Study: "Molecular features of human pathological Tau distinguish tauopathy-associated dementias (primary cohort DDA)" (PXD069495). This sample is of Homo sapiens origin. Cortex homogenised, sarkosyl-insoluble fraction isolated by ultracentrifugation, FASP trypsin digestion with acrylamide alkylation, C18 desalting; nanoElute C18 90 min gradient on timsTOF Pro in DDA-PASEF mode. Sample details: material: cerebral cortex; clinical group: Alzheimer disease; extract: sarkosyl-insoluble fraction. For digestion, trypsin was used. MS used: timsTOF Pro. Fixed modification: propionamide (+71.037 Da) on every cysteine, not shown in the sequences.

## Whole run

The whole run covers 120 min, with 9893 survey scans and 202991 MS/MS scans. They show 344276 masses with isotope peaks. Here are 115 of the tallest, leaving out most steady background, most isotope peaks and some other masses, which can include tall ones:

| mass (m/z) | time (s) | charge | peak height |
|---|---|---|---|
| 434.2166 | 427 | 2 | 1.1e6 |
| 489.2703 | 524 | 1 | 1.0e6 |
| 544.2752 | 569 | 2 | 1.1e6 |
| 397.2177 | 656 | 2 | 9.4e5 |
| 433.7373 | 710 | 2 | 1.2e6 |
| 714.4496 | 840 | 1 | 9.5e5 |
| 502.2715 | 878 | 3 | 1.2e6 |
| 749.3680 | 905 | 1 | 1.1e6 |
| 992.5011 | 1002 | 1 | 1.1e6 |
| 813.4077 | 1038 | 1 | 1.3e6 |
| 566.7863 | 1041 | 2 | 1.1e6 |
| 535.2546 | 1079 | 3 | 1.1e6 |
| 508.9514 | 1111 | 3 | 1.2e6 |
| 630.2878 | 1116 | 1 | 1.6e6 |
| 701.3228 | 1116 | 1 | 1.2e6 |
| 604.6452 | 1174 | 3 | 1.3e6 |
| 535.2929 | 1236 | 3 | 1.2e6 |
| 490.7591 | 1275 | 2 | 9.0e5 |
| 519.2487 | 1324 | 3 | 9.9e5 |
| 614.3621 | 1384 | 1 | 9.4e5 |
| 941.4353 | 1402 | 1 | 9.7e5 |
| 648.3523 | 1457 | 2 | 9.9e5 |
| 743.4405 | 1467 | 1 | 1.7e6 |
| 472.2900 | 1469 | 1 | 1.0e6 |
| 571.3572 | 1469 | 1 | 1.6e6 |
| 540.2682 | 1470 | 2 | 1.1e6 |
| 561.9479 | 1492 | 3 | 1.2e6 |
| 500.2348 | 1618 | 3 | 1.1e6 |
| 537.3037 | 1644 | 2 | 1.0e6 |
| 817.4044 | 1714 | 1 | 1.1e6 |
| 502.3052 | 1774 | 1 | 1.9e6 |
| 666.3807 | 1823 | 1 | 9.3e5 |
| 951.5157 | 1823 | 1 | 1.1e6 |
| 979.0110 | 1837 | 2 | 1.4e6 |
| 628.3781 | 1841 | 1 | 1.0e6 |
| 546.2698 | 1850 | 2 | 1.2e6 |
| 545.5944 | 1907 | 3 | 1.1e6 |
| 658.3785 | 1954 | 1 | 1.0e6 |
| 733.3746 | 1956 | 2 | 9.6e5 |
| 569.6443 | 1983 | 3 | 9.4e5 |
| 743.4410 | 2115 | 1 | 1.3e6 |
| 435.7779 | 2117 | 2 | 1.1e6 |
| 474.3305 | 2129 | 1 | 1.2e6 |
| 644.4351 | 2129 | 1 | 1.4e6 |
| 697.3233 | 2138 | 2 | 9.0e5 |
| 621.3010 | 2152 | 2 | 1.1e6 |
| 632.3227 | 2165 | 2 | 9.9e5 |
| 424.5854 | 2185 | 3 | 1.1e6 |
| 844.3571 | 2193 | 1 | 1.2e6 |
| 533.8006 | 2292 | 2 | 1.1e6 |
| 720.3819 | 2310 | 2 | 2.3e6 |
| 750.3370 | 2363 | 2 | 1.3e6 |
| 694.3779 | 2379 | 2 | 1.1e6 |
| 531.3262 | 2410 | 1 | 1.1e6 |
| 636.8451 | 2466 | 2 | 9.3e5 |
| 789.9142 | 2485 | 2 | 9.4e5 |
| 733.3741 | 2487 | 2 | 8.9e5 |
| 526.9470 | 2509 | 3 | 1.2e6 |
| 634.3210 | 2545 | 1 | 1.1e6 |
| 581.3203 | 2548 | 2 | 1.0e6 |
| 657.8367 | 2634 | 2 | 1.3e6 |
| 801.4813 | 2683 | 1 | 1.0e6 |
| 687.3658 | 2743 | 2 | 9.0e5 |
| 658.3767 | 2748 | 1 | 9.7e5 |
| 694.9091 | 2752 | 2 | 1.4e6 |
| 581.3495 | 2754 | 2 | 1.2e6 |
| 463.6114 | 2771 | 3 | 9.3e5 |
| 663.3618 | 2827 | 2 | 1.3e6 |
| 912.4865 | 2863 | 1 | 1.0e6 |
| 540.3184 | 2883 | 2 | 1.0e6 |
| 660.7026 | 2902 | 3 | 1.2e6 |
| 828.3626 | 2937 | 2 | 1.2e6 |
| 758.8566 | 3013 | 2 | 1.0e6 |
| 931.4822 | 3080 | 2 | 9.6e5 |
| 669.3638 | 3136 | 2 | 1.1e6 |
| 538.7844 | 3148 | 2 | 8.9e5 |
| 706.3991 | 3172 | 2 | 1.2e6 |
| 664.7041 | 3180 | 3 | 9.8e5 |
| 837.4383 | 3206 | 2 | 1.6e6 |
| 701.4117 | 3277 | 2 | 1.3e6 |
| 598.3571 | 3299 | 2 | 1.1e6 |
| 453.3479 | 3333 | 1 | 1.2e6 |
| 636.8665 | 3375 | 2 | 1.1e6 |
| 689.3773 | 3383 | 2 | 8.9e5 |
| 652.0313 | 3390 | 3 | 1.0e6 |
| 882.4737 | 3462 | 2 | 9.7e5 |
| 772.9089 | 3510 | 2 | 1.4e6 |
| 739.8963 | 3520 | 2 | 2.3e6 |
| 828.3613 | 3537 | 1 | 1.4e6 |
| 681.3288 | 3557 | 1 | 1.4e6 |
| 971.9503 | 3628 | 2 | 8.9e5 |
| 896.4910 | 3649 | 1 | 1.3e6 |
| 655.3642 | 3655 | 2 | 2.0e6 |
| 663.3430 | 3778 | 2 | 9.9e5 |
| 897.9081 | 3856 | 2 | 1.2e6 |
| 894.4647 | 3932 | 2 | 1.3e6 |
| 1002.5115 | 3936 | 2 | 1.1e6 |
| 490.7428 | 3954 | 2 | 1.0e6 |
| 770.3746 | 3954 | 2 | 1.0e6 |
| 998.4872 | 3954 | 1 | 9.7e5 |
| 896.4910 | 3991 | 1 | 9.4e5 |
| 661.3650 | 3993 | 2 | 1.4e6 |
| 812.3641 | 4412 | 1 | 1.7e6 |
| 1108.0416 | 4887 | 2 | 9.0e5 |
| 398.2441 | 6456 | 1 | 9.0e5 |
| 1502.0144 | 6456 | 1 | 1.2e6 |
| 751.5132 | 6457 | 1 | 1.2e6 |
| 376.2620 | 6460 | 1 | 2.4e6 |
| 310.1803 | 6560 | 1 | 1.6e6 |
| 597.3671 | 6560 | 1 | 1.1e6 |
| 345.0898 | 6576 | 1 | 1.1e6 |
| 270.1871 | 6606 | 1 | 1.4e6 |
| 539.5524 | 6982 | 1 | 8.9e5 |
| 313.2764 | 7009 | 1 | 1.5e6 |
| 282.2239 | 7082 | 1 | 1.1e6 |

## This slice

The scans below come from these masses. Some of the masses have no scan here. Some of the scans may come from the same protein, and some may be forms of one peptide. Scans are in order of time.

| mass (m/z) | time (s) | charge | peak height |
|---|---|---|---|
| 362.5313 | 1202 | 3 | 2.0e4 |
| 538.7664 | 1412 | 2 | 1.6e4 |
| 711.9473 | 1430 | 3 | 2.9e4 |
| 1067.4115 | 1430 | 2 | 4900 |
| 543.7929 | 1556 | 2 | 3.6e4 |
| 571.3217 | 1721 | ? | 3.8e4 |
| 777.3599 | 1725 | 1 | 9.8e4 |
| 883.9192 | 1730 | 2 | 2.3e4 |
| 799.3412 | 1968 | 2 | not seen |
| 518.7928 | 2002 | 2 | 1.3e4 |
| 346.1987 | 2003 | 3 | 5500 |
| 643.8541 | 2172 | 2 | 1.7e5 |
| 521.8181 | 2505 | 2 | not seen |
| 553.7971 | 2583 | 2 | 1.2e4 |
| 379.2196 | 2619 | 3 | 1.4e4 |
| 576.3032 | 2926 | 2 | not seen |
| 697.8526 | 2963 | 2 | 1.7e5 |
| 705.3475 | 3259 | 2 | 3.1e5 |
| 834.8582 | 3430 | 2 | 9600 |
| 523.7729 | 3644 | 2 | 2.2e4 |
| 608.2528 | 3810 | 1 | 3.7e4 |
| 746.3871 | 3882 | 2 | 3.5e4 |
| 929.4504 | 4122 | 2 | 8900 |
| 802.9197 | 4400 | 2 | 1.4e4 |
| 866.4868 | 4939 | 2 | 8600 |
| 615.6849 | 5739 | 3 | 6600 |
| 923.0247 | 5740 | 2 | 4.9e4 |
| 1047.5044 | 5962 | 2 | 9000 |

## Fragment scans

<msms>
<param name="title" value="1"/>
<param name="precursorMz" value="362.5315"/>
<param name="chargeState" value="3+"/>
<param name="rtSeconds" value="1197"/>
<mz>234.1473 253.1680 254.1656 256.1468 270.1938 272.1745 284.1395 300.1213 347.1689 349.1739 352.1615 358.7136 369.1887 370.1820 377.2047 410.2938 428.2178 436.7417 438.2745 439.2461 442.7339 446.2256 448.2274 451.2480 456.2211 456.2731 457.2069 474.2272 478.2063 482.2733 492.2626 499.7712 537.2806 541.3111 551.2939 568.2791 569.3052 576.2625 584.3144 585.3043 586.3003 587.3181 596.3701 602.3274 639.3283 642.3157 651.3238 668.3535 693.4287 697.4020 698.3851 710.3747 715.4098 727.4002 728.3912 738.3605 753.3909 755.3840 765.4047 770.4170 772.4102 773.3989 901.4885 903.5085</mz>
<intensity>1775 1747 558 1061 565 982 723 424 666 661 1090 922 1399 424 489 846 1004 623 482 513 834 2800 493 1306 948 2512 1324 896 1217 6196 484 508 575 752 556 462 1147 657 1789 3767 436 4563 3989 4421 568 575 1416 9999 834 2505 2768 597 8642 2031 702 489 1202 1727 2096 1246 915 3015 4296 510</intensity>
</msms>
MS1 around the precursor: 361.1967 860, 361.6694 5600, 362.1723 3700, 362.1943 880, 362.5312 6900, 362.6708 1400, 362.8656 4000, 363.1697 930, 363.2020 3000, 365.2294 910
Peptide call: SPWIRPDSK [very strong, 99%]
Matched peaks: y2 (234.1473), int(PDS) (300.1213), y3 (349.1739), int(RPD) (369.1887), y4-H2O (428.2178), y7-NH3²⁺ (442.7339), y4 (446.2256), y7²⁺ (451.2480), int(RPDS) (456.2211), int(WIR) (456.2731), int(IRPD) (482.2733), y8²⁺ (499.7712), y5-H2O (584.3144), y5-NH3 (585.3043), y5 (602.3274), y6-H2O (697.4020), y6-NH3 (698.3851), y6 (715.4098), int(PWIRPD) (765.4047), y7 (901.4885)

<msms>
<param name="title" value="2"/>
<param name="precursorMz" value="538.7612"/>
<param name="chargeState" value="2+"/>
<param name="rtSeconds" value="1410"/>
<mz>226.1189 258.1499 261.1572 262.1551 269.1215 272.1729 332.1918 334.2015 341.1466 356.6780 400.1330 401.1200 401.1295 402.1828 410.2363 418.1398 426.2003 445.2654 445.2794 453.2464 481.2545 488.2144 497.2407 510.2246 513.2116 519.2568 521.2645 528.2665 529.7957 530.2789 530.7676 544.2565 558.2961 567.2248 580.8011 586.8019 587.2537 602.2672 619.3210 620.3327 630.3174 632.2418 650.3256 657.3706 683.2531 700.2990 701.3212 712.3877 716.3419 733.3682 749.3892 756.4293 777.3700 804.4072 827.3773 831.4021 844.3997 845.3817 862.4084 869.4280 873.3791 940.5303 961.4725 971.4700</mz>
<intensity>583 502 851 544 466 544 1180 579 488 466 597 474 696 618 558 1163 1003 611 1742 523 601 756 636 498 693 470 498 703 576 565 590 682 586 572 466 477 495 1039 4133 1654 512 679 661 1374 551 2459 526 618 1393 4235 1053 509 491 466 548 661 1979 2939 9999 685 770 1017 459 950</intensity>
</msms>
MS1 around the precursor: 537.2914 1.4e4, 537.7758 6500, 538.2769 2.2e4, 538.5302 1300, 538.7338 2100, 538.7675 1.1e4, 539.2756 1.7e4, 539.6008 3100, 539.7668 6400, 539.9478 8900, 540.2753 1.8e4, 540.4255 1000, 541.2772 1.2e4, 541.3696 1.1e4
Peptide call: DVENCLANK [very strong, 99%]
Matched peaks: y2 (261.1572), y3 (332.1918), int(NCL) (402.1828), int(ENC) (418.1398), y4 (445.2794), y5 (619.3210), b5 (632.2418), y6-NH3 (716.3419), y6 (733.3682), y7-H2O (844.3997), y7-NH3 (845.3817), y7 (862.4084), y8 (961.4725)

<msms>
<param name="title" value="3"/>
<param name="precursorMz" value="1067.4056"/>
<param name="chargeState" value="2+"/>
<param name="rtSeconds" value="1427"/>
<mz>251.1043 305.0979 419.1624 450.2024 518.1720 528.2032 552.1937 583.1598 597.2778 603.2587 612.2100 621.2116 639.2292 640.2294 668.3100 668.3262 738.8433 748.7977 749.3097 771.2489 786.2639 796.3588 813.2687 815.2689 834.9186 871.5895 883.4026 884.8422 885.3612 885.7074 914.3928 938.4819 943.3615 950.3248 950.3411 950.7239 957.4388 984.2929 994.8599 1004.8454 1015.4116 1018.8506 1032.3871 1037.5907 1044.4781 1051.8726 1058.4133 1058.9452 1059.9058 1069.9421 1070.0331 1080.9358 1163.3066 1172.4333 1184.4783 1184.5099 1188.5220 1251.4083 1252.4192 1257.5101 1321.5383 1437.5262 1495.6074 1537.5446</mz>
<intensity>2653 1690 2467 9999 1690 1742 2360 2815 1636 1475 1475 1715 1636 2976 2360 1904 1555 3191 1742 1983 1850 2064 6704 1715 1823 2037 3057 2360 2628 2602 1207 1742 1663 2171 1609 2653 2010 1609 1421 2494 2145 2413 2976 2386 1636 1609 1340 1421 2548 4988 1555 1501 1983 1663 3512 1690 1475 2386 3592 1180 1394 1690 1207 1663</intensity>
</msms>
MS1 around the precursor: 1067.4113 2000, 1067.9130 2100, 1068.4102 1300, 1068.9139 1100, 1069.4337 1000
Peptide call: YSDASDCHGEDSQAFCEK [very strong, 99%]
Matched peaks: b2 (251.1043), b4-H2O (419.1624), y3 (450.2024), y4 (597.2778), b6-H2O (621.2116), b6 (639.2292), y5 (668.3100), y6 (796.3588), b7 (813.2687), y7 (883.4026), y15²⁺ (884.8422), b8 (950.3248), prec-H2O²⁺ (1058.4133), y10 (1184.4783), b11 (1251.4083), b11 isotope (1252.4192), y11 (1321.5383), y12 (1495.6074), b14 (1537.5446)

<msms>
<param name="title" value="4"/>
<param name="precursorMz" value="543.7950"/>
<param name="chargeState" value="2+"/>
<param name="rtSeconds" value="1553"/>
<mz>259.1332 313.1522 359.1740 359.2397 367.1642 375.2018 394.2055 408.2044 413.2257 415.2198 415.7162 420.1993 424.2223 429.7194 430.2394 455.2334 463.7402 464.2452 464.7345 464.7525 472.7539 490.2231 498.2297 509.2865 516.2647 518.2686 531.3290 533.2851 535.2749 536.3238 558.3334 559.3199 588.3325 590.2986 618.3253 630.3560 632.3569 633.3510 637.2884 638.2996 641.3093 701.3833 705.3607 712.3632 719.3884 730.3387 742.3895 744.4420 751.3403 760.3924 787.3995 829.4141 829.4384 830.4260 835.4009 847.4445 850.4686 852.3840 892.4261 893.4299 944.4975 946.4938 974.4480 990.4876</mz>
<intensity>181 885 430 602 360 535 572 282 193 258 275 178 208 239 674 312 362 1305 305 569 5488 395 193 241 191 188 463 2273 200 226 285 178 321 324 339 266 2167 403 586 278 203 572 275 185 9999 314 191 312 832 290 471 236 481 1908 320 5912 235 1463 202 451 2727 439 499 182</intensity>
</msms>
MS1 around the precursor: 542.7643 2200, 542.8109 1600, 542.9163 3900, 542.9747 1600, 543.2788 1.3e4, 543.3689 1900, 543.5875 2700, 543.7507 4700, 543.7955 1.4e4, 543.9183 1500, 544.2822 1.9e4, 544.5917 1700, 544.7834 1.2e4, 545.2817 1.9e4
Peptide call: AAPQSVCALR [very strong, 99%]
Matched peaks: int(PQS) (313.1522), int(CAL) (359.1740), y3 (359.2397), y7-H2O²⁺ (415.2198), y7-NH3²⁺ (415.7162), y7²⁺ (424.2223), b5 (455.2334), y8-H2O²⁺ (463.7402), y8-NH3²⁺ (464.2452), y8²⁺ (472.7539), y4-NH3 (516.2647), y4 (533.2851), prec-NH3²⁺ (535.2749), y5 (632.3569), y6-H2O (701.3833), y6 (719.3884), y7-H2O (829.4384), y7-NH3 (830.4260), y7 (847.4445), y8 (944.4975)

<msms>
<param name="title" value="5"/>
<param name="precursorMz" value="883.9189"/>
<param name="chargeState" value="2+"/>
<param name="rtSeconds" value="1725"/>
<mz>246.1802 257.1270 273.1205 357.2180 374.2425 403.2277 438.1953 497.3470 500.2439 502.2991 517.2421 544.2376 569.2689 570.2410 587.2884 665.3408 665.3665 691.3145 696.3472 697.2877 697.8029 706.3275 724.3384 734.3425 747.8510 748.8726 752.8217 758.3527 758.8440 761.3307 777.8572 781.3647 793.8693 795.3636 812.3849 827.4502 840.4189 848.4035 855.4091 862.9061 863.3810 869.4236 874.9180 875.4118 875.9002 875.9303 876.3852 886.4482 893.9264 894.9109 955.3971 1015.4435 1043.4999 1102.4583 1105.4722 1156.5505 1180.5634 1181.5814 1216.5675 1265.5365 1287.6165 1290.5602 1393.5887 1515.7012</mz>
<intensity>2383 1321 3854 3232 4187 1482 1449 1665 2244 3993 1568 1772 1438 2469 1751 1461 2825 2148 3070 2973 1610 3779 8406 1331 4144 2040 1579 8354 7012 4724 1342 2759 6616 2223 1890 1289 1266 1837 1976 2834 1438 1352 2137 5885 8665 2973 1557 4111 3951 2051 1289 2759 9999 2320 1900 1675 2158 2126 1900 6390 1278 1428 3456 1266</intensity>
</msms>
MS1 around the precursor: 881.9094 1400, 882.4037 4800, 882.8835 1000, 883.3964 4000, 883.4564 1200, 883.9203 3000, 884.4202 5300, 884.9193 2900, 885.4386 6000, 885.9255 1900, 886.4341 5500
Peptide call: SGQLNSHGCFYQQVK [very strong, 99%]
Matched peaks: y2 (246.1802), int(QQ) (257.1270), b3 (273.1205), y3-NH3 (357.2180), y3 (374.2425), b5 (500.2439), y4 (502.2991), b6-H2O (569.2689), b6-NH3 (570.2410), b6 (587.2884), y5 (665.3665), y11²⁺ (691.3145), a7 (696.3472), b12²⁺ (697.2877), b7-H2O (706.3275), b7 (724.3384), y12²⁺ (747.8510), b13-NH3²⁺ (752.8217), b13²⁺ (761.3307), b8 (781.3647), prec-H2O²⁺ (874.9180), prec-NH3²⁺ (875.4118), b9 (955.3971), y8 (1043.4999), b10 (1102.4583), y9 (1180.5634), b11 (1265.5365), b12 (1393.5887)

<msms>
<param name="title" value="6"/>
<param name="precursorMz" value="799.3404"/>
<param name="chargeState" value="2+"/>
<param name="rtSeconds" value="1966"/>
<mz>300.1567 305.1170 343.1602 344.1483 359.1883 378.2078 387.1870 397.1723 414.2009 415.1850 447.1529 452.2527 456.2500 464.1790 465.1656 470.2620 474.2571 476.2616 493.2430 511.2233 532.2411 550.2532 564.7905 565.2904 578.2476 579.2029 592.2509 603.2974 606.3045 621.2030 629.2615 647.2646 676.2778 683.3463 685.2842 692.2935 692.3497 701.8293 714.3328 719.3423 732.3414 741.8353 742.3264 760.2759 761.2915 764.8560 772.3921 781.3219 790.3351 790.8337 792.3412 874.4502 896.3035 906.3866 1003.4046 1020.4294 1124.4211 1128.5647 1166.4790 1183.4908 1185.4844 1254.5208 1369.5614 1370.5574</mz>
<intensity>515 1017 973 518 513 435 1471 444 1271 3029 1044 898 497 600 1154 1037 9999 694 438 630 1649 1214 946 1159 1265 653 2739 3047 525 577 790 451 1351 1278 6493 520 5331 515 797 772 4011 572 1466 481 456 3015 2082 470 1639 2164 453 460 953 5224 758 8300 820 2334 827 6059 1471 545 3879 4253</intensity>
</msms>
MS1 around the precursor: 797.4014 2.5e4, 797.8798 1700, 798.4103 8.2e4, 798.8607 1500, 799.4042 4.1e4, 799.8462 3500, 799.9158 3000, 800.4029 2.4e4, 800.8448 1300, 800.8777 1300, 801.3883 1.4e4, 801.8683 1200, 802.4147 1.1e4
Peptide call: DIN[Deamidated]AYNCEEPTEK [very strong, 98%]
Matched peaks: int(IN[Deamidated]A) (300.1567), b3 (344.1483), y3-H2O (359.1883), a4 (387.1870), b4-H2O (397.1723), b4 (415.1850), y4-H2O (456.2500), int(N[Deamidated]AYN) (464.1790), y4 (474.2571), a5 (550.2532), b5 (578.2476), y9²⁺ (592.2509), y5 (603.2974), y11-H2O²⁺ (676.2778), y11²⁺ (685.2842), b6 (692.2935), y6-H2O (714.3328), y6 (732.3414), y12²⁺ (741.8353), prec-H2O²⁺ (790.3351), prec-NH3²⁺ (790.8337), y7 (906.3866), y8-NH3 (1003.4046), y8 (1020.4294), b9 (1124.4211), y9-NH3 (1166.4790), y9 (1183.4908), y10 (1254.5208), y11 (1369.5614), y11 isotope (1370.5574)

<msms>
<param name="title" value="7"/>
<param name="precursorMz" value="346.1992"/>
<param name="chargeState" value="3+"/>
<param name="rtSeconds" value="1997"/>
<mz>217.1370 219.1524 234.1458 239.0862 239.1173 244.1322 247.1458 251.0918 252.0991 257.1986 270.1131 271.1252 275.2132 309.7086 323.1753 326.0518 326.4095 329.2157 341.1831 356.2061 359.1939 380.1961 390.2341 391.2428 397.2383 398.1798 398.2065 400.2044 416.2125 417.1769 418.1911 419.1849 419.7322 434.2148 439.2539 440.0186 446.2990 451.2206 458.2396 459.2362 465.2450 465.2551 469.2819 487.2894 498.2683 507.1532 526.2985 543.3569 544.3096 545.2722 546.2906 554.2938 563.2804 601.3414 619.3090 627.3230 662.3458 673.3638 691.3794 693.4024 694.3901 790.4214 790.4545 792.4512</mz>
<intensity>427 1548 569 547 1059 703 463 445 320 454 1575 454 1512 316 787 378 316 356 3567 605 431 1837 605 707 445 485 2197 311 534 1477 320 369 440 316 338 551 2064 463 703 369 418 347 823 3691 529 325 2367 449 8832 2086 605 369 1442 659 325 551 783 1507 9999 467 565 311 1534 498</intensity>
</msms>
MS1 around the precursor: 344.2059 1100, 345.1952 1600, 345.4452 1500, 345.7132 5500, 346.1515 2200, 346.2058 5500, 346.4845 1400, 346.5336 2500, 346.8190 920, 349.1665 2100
Peptide call: VFVFGPDKK [very strong, 99%]
Matched peaks: a2 (219.1524), int(DK) (244.1322), b2 (247.1458), y2-H2O (257.1986), y2 (275.2132), int(PDK) (341.1831), y3 (390.2341), int(GPDK) (398.2065), int(FGPD) (417.1769), y4-H2O (469.2819), y4 (487.2894), y5-H2O (526.2985), y5 (544.3096), y6-H2O (673.3638), y6 (691.3794), y7 (790.4545)

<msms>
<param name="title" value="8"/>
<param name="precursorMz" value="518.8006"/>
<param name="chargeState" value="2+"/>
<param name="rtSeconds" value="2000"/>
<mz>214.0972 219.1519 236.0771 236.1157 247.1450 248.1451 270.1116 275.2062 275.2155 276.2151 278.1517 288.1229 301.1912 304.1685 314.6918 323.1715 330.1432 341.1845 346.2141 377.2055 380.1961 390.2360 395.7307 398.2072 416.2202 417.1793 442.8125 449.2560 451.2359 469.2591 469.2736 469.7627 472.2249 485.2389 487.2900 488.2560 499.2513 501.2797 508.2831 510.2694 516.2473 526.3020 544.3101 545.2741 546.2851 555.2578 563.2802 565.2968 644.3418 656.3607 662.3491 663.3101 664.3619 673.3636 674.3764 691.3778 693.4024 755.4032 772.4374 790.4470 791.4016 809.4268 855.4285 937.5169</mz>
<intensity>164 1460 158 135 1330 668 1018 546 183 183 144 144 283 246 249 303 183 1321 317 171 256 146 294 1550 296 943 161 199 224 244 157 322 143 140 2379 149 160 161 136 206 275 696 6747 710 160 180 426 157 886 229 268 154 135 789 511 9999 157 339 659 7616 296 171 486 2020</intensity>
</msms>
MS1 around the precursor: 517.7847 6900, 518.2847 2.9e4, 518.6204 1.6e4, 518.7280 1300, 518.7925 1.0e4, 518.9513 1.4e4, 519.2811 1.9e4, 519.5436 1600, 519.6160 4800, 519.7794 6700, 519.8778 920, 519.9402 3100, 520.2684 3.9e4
The same neutral mass as scan 7, at another charge and at about the same time. The peaks in common include that scan's b2, y2, y3, y4, y5, y6 and y7.
Peptide call: VFVFGPDKK [very strong, 99%]
Matched peaks: a2 (219.1519), b2 (247.1450), int(GPD) (270.1116), y2 (275.2062), int(VFG) (304.1685), int(PDK) (341.1845), b3 (346.2141), y3 (390.2360), y7²⁺ (395.7307), int(GPDK) (398.2072), int(FGPD) (417.1793), int(FVFG) (451.2359), y8²⁺ (469.2591), y4-H2O (469.2736), y4 (487.2900), y5-H2O (526.3020), y5 (544.3101), y6-H2O (673.3636), y6 (691.3778), y7-H2O (772.4374), y7 (790.4470), y8 (937.5169)

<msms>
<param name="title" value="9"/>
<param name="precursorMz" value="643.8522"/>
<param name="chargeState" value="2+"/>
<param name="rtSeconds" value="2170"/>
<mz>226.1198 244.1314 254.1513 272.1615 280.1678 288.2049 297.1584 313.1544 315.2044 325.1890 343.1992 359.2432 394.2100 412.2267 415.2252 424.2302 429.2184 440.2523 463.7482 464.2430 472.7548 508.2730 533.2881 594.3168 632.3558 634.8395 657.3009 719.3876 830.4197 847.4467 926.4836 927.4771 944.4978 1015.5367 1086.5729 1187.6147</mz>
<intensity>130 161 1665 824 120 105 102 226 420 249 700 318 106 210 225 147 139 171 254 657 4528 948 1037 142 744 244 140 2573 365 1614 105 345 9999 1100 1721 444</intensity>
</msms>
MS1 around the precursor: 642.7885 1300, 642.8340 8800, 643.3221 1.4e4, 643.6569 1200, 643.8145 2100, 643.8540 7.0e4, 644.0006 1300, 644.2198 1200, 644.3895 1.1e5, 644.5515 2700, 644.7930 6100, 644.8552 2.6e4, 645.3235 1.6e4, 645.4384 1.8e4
Against scan 4, this peptide measures about 200.11 Da heavier. Recurring here: scan 4's y3, y4, y5, y6, y7, y7²⁺, y8 and y8²⁺.
Peptide call: VTAAPQSVCALR [very strong, 99%]
Matched peaks: int(PQ) (226.1198), int(TAA) (244.1314), b3-H2O (254.1513), b3 (272.1615), y2 (288.2049), int(APQ) (297.1584), int(PQS) (313.1544), a4 (315.2044), b4-H2O (325.1890), b4 (343.1992), y3 (359.2432), y7-H2O²⁺ (415.2252), y7²⁺ (424.2302), b5 (440.2523), y8-H2O²⁺ (463.7482), y8-NH3²⁺ (464.2430), y8²⁺ (472.7548), y9²⁺ (508.2730), y4 (533.2881), y11²⁺ (594.3168), y5 (632.3558), prec-H2O²⁺ (634.8395), int(PQSVCA) (657.3009), y6 (719.3876), y7-NH3 (830.4197), y7 (847.4467), y8-H2O (926.4836), y8-NH3 (927.4771), y8 (944.4978), y9 (1015.5367), y10 (1086.5729), y11 (1187.6147)

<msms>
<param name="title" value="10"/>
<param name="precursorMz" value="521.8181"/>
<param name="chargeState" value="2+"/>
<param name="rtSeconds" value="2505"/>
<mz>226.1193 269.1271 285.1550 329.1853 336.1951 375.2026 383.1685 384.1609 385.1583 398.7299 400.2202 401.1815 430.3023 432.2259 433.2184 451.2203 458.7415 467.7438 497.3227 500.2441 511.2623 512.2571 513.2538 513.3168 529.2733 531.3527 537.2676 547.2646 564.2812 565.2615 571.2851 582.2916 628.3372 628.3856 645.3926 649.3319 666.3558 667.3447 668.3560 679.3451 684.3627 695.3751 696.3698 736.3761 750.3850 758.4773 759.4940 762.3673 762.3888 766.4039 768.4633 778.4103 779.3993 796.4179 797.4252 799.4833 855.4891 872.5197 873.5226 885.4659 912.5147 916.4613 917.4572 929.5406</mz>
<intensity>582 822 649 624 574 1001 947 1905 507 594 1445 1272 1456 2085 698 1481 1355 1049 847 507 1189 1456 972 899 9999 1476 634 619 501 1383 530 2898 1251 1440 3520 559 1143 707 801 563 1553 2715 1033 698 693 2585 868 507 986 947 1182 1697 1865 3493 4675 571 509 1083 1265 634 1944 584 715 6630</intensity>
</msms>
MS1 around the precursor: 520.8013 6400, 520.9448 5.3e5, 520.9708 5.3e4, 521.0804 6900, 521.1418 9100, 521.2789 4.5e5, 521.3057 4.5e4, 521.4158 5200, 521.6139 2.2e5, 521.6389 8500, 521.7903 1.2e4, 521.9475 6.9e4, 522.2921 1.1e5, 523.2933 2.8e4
Peptide call: IGNLNTALVK [weak, 50%]; or IGNLNTAIVK [weak, 50%]
Matched peaks for the first candidate: b3 (285.1550), int(LNTA) (400.2202), y4 (430.3023), y5 (531.3527), y6 (645.3926), b7-H2O (666.3558), b7-NH3 (667.3447), b7 (684.3627), y7 (758.4773), y8-NH3 (855.4891), y8 (872.5197), y9-NH3 (912.5147), y9 (929.5406)

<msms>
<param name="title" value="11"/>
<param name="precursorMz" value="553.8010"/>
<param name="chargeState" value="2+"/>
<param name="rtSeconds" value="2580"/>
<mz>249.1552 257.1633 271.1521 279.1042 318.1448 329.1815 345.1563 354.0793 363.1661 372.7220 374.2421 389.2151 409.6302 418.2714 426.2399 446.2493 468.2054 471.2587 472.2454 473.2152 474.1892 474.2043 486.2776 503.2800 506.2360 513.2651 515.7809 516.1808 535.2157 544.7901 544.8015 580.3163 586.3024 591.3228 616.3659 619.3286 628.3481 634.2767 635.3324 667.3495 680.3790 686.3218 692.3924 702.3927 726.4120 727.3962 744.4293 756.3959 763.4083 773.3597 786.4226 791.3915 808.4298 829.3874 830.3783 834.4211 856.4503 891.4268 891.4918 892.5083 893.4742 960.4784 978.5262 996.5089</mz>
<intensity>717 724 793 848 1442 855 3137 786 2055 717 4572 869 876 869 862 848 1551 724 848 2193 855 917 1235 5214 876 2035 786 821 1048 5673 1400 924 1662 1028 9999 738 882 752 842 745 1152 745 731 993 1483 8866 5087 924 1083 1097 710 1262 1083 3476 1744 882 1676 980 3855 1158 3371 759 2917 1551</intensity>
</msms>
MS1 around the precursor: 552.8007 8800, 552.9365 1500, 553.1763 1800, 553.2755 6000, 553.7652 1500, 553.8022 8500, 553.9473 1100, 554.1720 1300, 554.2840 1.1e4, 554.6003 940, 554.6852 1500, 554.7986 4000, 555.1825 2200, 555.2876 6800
Peptide call: QSFQLEGGLK [very strong, 99%]
Matched peaks: b3-H2O (345.1563), b3 (363.1661), y4 (374.2421), int(FQL) (389.2151), y8²⁺ (446.2493), b4-H2O (473.2152), b4-NH3 (474.2043), y5 (503.2800), prec-H2O²⁺ (544.7901), b5-H2O (586.3024), y6 (616.3659), y7-H2O (726.4120), y7-NH3 (727.3962), y7 (744.4293), b8-H2O (829.3874), y8 (891.4918), b9 (960.4784), y9 (978.5262)

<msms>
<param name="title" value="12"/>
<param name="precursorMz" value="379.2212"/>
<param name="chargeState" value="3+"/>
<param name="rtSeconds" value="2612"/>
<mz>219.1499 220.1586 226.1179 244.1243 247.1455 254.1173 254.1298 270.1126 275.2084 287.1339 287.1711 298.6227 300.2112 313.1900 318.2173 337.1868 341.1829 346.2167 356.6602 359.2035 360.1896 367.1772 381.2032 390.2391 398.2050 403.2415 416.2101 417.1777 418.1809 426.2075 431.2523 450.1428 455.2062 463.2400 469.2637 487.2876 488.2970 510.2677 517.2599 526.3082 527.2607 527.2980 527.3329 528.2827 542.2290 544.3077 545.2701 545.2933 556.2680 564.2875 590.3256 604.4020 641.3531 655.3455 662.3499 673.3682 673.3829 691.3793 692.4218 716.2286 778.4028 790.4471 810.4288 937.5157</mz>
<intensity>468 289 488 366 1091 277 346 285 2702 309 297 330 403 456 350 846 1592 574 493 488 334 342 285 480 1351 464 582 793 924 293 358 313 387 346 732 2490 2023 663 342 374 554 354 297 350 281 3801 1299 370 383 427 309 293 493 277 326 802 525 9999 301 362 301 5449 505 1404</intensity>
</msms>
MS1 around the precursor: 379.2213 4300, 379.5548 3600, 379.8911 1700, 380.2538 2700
Relative to scan 8, the neutral mass is about 99.06 Da heavier. Recurring here: scan 8's y2, y3, y4, y5, y6, y7, y8 and y8²⁺.
Peptide call: VVFVFGPDKK [very strong, 99%]
Matched peaks: int(VF-CO) (219.1499), int(VF) (247.1455), y2 (275.2084), a3 (318.2173), y6-H2O²⁺ (337.1868), int(PDK) (341.1829), b3 (346.2167), y3 (390.2391), int(GPDK) (398.2050), int(FGPD) (417.1777), y8²⁺ (469.2637), y4 (487.2876), y5 (544.3077), y6-H2O (673.3682), y6 (691.3793), y7 (790.4471), y8 (937.5157)

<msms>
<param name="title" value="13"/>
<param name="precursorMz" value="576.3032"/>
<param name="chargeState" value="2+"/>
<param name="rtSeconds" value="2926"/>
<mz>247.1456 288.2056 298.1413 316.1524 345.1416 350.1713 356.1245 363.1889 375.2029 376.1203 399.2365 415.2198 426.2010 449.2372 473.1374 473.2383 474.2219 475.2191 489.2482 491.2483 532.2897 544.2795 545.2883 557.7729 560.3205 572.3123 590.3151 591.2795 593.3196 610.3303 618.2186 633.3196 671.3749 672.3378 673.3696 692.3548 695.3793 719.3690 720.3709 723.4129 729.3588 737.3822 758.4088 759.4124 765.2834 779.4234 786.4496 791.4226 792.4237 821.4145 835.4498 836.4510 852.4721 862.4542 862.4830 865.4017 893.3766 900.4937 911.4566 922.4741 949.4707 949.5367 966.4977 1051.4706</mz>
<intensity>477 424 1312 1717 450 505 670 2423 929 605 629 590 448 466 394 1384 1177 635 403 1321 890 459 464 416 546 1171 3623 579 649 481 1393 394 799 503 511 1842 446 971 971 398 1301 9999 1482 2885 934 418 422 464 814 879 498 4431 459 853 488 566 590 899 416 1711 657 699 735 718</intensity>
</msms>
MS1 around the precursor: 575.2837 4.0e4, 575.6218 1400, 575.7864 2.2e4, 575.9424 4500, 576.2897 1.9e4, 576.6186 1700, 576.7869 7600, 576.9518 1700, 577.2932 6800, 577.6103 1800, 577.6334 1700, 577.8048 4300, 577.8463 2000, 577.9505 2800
Peptide call: DSLVFVQTDK [very strong, 99%]
Matched peaks: int(VF) (247.1456), b3-H2O (298.1413), b3 (316.1524), int(QTD) (345.1416), y3 (363.1889), int(FVQ) (375.2029), b4 (415.2198), y4-H2O (473.2383), y4-NH3 (474.2219), y4 (491.2483), b5-H2O (544.2795), y5-H2O (572.3123), y5 (590.3151), y6-H2O (719.3690), y6 (737.3822), y7 (836.4510), y8 (949.5367)

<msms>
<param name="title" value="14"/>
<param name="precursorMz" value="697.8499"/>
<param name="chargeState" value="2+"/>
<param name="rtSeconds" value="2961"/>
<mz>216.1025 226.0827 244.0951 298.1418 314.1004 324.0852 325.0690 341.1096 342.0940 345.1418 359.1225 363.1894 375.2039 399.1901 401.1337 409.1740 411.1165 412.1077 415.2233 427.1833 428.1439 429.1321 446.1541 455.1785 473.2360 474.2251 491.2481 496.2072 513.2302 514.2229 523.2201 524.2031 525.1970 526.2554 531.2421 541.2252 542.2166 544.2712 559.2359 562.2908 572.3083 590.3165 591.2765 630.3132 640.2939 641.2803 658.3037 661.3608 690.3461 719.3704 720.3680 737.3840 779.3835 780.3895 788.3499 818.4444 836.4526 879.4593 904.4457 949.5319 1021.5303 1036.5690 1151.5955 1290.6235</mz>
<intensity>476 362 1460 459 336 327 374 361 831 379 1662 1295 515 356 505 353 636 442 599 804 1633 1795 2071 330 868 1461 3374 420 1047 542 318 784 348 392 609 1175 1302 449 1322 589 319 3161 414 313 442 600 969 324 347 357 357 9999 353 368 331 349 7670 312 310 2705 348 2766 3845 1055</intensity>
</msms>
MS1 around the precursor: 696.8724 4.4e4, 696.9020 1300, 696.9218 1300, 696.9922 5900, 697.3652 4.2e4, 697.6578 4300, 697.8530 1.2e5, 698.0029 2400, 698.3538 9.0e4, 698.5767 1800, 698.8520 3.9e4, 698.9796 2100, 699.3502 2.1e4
Relative to scan 13, the neutral mass is about 243.09 Da heavier. Shared peaks include scan 13's y3, y4, y5, y6, y7 and y8. Shifted by that mass: that scan's b3 to 559.2359 (b5 here), b4 to 658.3037 (b6 here).
Peptide call: NEDSLVFVQTDK [very strong, 99%]
Matched peaks: b2-H2O (226.0827), b2 (244.0951), b3-H2O (341.1096), b3-NH3 (342.0940), int(QTD) (345.1418), b3 (359.1225), y3 (363.1894), int(FVQ) (375.2039), b4-H2O (428.1439), b4-NH3 (429.1321), b4 (446.1541), y4-H2O (473.2360), y4-NH3 (474.2251), y4 (491.2481), a5 (531.2421), b5-H2O (541.2252), b5-NH3 (542.2166), b5 (559.2359), y5-H2O (572.3083), y5 (590.3165), a6 (630.3132), b6-H2O (640.2939), b6-NH3 (641.2803), b6 (658.3037), y6-H2O (719.3704), y6-NH3 (720.3680), y6 (737.3840), b7-NH3 (788.3499), y7-H2O (818.4444), y7 (836.4526), b8 (904.4457), y8 (949.5319), y9 (1036.5690), y10 (1151.5955)

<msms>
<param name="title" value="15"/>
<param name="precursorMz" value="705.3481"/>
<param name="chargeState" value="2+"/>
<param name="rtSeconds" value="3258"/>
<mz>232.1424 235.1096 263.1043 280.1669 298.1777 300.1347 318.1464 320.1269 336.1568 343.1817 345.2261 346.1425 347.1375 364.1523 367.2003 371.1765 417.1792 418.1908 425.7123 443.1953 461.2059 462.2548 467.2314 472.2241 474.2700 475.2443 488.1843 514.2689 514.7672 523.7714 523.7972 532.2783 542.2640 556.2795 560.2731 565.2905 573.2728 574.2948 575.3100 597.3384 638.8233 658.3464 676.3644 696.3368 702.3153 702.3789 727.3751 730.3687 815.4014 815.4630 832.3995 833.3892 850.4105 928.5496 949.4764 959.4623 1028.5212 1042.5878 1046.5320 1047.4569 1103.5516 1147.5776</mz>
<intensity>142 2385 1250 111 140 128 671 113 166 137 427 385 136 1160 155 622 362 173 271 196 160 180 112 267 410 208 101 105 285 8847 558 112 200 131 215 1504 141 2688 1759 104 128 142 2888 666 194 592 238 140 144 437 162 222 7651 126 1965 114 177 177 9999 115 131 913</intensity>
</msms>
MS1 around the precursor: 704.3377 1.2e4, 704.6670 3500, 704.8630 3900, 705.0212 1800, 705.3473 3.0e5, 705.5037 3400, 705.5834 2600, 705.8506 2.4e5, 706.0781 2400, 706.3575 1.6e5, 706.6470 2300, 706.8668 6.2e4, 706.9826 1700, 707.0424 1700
Peptide call: DFTPVCTTELGR [very strong, 99%]
Matched peaks: y2 (232.1424), a2 (235.1096), b2 (263.1043), int(TPV-H2O) (280.1669), int(TPV) (298.1777), a3 (336.1568), y3 (345.2261), b3-H2O (346.1425), b3 (364.1523), int(PVC) (371.1765), y7²⁺ (425.7123), b4-H2O (443.1953), b4 (461.2059), int(TPVC) (472.2241), y4 (474.2700), y8²⁺ (475.2443), y9-H2O²⁺ (514.7672), y9²⁺ (523.7714), a5 (532.2783), b5-H2O (542.2640), b5 (560.2731), y10-H2O²⁺ (565.2905), int(PVCTT) (573.2728), y10²⁺ (574.2948), y5 (575.3100), y11-H2O²⁺ (638.8233), y6-H2O (658.3464), y6 (676.3644), prec-H2O²⁺ (696.3368), int(PVCTTE) (702.3153), y7-H2O (832.3995), y7-NH3 (833.3892), y7 (850.4105), y8 (949.4764), y9-H2O (1028.5212), y9 (1046.5320), b9-H2O (1047.4569), y10 (1147.5776)

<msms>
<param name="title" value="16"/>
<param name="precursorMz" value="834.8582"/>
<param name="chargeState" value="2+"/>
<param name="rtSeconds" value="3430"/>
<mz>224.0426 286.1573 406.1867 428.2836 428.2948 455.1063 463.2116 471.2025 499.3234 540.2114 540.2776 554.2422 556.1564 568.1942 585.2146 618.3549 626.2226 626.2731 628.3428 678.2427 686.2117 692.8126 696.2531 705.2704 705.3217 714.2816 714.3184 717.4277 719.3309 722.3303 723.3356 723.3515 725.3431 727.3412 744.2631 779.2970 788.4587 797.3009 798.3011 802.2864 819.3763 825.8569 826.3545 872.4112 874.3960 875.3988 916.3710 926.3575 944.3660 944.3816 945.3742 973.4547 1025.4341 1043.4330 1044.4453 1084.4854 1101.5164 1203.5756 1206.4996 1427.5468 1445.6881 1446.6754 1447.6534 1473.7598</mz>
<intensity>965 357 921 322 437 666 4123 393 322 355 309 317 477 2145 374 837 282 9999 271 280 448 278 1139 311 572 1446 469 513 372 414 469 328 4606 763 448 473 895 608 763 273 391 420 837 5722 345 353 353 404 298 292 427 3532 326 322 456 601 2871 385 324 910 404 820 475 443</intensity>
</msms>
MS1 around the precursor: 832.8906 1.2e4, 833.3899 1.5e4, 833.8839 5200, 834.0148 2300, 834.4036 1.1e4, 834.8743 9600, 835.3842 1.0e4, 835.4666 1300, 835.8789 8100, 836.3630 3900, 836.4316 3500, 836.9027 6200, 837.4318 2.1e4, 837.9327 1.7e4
Peptide call: no reliable match

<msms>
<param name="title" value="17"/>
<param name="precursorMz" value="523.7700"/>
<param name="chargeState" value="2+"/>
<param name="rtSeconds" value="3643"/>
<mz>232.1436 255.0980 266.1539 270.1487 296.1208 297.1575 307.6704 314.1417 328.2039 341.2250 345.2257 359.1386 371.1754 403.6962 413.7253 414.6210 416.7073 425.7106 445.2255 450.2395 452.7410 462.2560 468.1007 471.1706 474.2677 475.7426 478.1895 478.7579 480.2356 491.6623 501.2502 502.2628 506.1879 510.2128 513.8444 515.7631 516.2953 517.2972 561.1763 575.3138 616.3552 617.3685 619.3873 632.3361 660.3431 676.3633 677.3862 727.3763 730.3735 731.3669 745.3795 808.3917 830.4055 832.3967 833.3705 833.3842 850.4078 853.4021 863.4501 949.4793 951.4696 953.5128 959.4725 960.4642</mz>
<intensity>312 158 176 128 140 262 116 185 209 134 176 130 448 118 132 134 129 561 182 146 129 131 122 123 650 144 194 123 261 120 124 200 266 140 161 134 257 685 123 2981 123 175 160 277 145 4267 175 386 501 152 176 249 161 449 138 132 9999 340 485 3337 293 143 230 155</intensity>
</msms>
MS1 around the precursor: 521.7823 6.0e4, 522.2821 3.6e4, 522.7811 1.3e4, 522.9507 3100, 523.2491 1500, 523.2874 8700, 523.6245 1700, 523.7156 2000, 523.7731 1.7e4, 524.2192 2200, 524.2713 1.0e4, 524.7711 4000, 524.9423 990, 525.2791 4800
Compared with scan 15, the neutral mass is about 363.16 Da lighter. Recurring here: scan 15's y2, y3, y4, y5, y6, y7, y7²⁺ and y8.
Peptide call: PVCTTELGR [very strong, 99%]
Matched peaks: y2 (232.1436), y3 (345.2257), b3 (371.1754), y7-H2O²⁺ (416.7073), y7²⁺ (425.7106), y4 (474.2677), y5 (575.3138), y6 (676.3633), y7-H2O (832.3967), y7-NH3 (833.3842), y7 (850.4078), y8 (949.4793)

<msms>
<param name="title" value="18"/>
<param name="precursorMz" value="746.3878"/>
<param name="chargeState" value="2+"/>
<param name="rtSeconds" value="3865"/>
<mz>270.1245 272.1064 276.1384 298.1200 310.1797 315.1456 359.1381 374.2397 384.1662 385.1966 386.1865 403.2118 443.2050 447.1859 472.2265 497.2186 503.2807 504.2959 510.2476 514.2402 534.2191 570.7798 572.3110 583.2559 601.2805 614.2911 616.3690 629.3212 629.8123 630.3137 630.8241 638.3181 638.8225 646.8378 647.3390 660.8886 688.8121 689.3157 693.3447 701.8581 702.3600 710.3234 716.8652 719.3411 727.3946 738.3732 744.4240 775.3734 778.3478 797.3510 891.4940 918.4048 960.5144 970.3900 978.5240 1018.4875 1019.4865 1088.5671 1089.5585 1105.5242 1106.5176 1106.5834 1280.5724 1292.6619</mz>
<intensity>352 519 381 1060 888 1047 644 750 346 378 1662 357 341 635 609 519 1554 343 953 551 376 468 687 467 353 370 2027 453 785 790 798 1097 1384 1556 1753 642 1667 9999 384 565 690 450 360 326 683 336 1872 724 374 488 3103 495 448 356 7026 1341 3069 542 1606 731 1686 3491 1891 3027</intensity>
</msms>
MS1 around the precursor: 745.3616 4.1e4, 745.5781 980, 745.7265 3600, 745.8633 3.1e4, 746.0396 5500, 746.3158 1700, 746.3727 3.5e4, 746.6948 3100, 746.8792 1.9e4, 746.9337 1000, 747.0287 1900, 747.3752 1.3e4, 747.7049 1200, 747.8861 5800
Relative to scan 11, this peptide measures about 385.17 Da heavier. Shared peaks include scan 11's y4, y5, y6, y7, y8 and y9.
Peptide call: AQWQSFQLEGGLK [very strong, 99%]
Matched peaks: int(QW) (315.1456), y4 (374.2397), b3 (386.1865), int(QWQ) (443.2050), b4-NH3 (497.2186), y5 (503.2807), b4 (514.2402), y6 (616.3690), y11-NH3²⁺ (638.3181), y11-NH3²⁺ isotope (638.8225), y11²⁺ (646.8378), y11²⁺ isotope (647.3390), y12-H2O²⁺ (701.8581), y12-H2O²⁺ isotope (702.3600), y7-NH3 (727.3946), y7 (744.4240), y8 (891.4940), y9-H2O (960.5144), y9 (978.5240), y10-H2O (1088.5671), y10-NH3 (1089.5585), y10 (1106.5834), y11 (1292.6619)

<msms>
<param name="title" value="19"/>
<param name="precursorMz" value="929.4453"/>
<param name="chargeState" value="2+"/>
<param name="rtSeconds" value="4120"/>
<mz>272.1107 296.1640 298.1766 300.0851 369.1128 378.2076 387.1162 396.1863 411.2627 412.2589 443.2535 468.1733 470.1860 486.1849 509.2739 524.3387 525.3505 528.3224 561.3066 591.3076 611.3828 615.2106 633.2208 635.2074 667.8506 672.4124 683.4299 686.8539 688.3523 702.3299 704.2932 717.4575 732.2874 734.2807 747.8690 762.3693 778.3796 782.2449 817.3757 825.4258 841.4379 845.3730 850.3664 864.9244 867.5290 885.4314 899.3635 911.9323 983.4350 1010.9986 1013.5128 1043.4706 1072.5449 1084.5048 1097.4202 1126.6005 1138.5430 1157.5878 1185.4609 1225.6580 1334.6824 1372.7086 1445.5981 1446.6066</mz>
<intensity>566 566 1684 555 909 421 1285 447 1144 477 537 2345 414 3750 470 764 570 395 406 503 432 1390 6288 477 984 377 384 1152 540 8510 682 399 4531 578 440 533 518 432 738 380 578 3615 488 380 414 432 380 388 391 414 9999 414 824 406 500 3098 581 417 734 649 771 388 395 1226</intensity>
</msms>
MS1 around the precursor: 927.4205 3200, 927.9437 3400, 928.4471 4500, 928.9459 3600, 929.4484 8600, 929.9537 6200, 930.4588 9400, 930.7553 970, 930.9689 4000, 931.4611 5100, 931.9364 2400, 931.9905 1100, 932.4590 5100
Peptide call: unknown

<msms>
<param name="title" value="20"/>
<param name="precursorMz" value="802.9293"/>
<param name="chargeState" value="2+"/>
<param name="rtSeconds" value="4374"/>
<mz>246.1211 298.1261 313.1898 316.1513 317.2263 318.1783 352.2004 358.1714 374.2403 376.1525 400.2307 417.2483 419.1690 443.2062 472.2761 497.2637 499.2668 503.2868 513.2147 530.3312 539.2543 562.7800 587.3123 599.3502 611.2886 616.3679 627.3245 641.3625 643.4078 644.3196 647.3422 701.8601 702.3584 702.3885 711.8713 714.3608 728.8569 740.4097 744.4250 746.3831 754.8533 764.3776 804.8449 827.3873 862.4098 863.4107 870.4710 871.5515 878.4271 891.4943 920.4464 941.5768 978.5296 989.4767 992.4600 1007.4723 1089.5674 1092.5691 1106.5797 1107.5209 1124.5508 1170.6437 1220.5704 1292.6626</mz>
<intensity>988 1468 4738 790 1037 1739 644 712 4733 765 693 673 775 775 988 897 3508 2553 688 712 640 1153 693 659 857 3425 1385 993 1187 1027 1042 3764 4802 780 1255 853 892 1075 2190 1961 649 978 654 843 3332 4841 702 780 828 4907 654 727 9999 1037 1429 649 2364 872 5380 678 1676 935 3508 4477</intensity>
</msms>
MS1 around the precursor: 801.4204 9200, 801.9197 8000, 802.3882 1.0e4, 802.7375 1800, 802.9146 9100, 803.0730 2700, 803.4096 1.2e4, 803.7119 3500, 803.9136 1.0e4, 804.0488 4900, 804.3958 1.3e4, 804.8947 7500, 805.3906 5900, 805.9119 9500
Relative to scan 18, this peptide measures about 113.08 Da heavier. Recurring here: that scan's y4, y5, y6, y7, y8, y9, y10 and y11. Moved by the same mass: scan 18's b3 to 499.2668 (b4 here), b4 to 627.3245 (b5 here).
Peptide call: IAQWQSFQLEGGLK [very strong, 99%]
Matched peaks: b3 (313.1898), y4 (374.2403), int(QWQ) (443.2062), b4 (499.2668), y5 (503.2868), y6 (616.3679), b5 (627.3245), y12-H2O²⁺ (701.8601), y12-NH3²⁺ (702.3584), b6 (714.3608), y7 (744.4250), y13²⁺ (746.3831), y8 (891.4943), y9 (978.5296), b8 (989.4767), y10-NH3 (1089.5674), y10 (1106.5797), y11 (1292.6626)

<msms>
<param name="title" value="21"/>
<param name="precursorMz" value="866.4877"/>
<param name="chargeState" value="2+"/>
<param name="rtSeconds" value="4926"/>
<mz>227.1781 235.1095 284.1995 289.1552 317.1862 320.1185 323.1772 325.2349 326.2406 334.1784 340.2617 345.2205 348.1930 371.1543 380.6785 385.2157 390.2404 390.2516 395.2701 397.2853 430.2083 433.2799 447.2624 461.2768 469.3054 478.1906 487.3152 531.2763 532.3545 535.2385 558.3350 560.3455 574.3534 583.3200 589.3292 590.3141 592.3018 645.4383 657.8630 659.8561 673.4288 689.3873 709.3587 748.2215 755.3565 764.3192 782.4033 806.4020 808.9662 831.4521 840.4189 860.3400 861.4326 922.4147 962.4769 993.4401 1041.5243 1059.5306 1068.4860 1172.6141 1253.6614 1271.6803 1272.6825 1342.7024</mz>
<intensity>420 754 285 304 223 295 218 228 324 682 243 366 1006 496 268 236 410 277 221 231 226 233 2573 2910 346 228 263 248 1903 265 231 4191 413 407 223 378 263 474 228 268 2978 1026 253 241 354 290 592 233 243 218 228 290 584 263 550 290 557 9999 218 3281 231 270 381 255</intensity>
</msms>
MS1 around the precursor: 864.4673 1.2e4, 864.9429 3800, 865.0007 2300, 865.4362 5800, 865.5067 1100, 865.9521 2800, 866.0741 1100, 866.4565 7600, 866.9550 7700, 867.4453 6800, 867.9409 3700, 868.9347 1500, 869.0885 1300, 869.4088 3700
Peptide call: LIYAVLPTGDVIGDSAK [very strong, 99%]
Matched peaks: b2 (227.1781), int(YA) (235.1095), int(AVL) (284.1995), int(YAV) (334.1784), int(IYA) (348.1930), int(PTGD) (371.1543), b3 (390.2404), a4 (433.2799), int(IYAV) (447.2624), b4 (461.2768), b5 (560.3455), y6 (590.3141), a6 (645.4383), b6 (673.4288), y7 (689.3873), y9 (861.4326), y10 (962.4769), y11-H2O (1041.5243), y11 (1059.5306), y12 (1172.6141), y13-H2O (1253.6614), y13 (1271.6803), y13 isotope (1272.6825)

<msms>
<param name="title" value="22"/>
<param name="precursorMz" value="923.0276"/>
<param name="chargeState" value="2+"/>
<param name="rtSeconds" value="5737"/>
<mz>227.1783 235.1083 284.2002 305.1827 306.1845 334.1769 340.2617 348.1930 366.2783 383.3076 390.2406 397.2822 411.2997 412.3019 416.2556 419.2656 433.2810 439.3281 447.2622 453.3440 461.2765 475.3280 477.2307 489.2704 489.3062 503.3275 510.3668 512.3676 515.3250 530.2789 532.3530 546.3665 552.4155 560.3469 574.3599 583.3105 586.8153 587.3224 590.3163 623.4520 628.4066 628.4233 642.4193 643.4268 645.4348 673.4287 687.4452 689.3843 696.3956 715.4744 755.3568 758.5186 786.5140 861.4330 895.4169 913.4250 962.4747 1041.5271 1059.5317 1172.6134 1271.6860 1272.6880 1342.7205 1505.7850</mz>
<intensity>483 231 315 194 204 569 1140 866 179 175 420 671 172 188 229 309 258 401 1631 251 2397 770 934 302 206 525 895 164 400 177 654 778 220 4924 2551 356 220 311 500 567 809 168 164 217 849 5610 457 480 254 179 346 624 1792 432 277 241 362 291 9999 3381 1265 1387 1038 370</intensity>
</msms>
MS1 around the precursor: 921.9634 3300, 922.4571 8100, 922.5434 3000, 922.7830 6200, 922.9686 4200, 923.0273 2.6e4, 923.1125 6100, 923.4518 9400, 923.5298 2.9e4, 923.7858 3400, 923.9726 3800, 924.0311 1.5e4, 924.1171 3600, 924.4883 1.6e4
Against scan 21, this peptide measures about 113.08 Da heavier. The peaks in common include that scan's b2, y6, y7, y9, y10, y11, y12 and y13. Shifted by that mass: that scan's b3 to 503.3275 (b4 here), b4 to 574.3599 (b5 here), b5 to 673.4287 (b6 here), b6 to 786.5140 (b7 here).
Peptide call: LLIYAVLPTGDVIGDSAK [very strong, 99%]
Matched peaks: b2 (227.1783), int(YA) (235.1083), y3 (305.1827), int(YAV) (334.1769), b3 (340.2617), int(IYA) (348.1930), int(LIY) (390.2406), int(IYAV) (447.2622), int(LIYA) (461.2765), a4 (475.3280), y5 (477.2307), b4 (503.3275), a5 (546.3665), b5 (574.3599), int(PTGDVI) (583.3105), y12²⁺ (586.8153), y12²⁺ isotope (587.3224), y6 (590.3163), a6 (645.4348), b6 (673.4287), y7 (689.3843), a7 (758.5186), b7 (786.5140), y9 (861.4330), y10 (962.4747), y11-H2O (1041.5271), y11 (1059.5317), y12 (1172.6134), y13 (1271.6860), y13 isotope (1272.6880), y14 (1342.7205), y15 (1505.7850)

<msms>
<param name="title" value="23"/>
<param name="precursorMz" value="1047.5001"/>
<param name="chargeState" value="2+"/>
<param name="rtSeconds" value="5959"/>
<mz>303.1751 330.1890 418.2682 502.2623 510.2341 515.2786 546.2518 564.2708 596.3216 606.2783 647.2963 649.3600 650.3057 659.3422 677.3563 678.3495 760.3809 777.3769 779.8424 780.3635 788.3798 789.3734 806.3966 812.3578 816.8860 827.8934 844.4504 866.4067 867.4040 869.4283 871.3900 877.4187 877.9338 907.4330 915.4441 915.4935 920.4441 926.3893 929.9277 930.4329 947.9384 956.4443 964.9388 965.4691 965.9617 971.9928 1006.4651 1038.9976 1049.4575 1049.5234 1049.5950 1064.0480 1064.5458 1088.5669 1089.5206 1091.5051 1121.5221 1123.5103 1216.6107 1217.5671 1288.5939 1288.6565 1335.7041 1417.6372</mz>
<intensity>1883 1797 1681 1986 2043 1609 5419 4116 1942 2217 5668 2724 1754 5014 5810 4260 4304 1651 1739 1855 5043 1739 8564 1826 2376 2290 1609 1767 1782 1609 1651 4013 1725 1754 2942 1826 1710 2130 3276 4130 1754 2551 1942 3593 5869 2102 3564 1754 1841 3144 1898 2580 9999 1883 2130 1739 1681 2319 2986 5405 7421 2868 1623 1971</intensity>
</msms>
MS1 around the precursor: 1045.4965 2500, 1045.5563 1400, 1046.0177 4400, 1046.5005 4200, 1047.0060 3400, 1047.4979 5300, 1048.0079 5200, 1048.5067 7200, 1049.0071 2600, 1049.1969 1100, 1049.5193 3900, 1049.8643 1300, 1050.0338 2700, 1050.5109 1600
Peptide call: SLFTDLEAENDVLHCVAF [very strong, 99%]
Matched peaks: y4 (510.2341), b5-H2O (546.2518), b5 (564.2708), y5 (647.2963), b6-H2O (659.3422), b6 (677.3563), y6 (760.3809), b7-H2O (788.3798), b7 (806.3966), b15-NH3²⁺ (871.3900), b8 (877.4187), b16-H2O²⁺ (920.4441), b17-NH3²⁺ (956.4443), b17²⁺ (964.9388), b9 (1006.4651), prec-NH3²⁺ (1038.9976), y10 (1217.5671), y11 (1288.5939), y12 (1417.6372)

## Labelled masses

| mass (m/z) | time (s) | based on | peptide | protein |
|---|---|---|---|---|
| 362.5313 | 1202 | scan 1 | SPWIRPDSK | PRMT5 |
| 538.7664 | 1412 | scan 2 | DVENCLANK | A2M |
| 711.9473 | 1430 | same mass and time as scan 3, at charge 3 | YSDASDCHGEDSQAFCEK | A2M |
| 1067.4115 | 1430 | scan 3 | YSDASDCHGEDSQAFCEK | A2M |
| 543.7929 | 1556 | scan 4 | AAPQSVCALR | A2M |
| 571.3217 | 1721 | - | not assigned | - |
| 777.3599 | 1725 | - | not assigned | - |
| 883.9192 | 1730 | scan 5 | SGQLNSHGCFYQQVK | A2M |
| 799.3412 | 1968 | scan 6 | DIN[Deamidated]AYNCEEPTEK | PRDX6 |
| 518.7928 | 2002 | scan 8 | VFVFGPDKK | PRDX6 |
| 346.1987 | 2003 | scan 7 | VFVFGPDKK | PRDX6 |
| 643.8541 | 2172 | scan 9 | VTAAPQSVCALR | A2M |
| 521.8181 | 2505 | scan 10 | IGNLNTALVK (I or L uncertain) | RALY (or a close relative) |
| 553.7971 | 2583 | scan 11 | QSFQLEGGLK | A2M |
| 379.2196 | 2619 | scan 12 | VVFVFGPDKK | PRDX6 |
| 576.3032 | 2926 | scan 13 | DSLVFVQTDK | A2M |
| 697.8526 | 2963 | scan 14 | NEDSLVFVQTDK | A2M |
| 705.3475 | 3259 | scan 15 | DFTPVCTTELGR | PRDX6 |
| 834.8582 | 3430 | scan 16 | not assigned | - |
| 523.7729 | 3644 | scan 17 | PVCTTELGR | PRDX6 |
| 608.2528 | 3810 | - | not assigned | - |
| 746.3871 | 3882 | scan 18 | AQWQSFQLEGGLK | A2M |
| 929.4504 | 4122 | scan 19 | not assigned | - |
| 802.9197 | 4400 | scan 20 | IAQWQSFQLEGGLK | A2M |
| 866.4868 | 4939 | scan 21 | LIYAVLPTGDVIGDSAK | A2M |
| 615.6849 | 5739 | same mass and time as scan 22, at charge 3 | LLIYAVLPTGDVIGDSAK | A2M |
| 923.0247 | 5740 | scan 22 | LLIYAVLPTGDVIGDSAK | A2M |
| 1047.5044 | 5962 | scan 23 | SLFTDLEAENDVLHCVAF | A2M |

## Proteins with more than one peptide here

- Scans 2, 3, 4, 5, 9, 11, 13, 14, 18, 20, 21, 22 and 23: 13 peptides of Alpha-2-macroglobulin (A2M, P01023). These scans cover residues 72-89, 124-135, 175-188, 272-289, 291-305, 540-557, 559-567 and 587-598 of its 1474 residues.
- Scans 6, 7, 8, 12, 15 and 17: 5 peptides of Peroxiredoxin-6 (PRDX6, P30041). These scans cover residues 42-53, 85-97 and 133-142 of its 224 residues.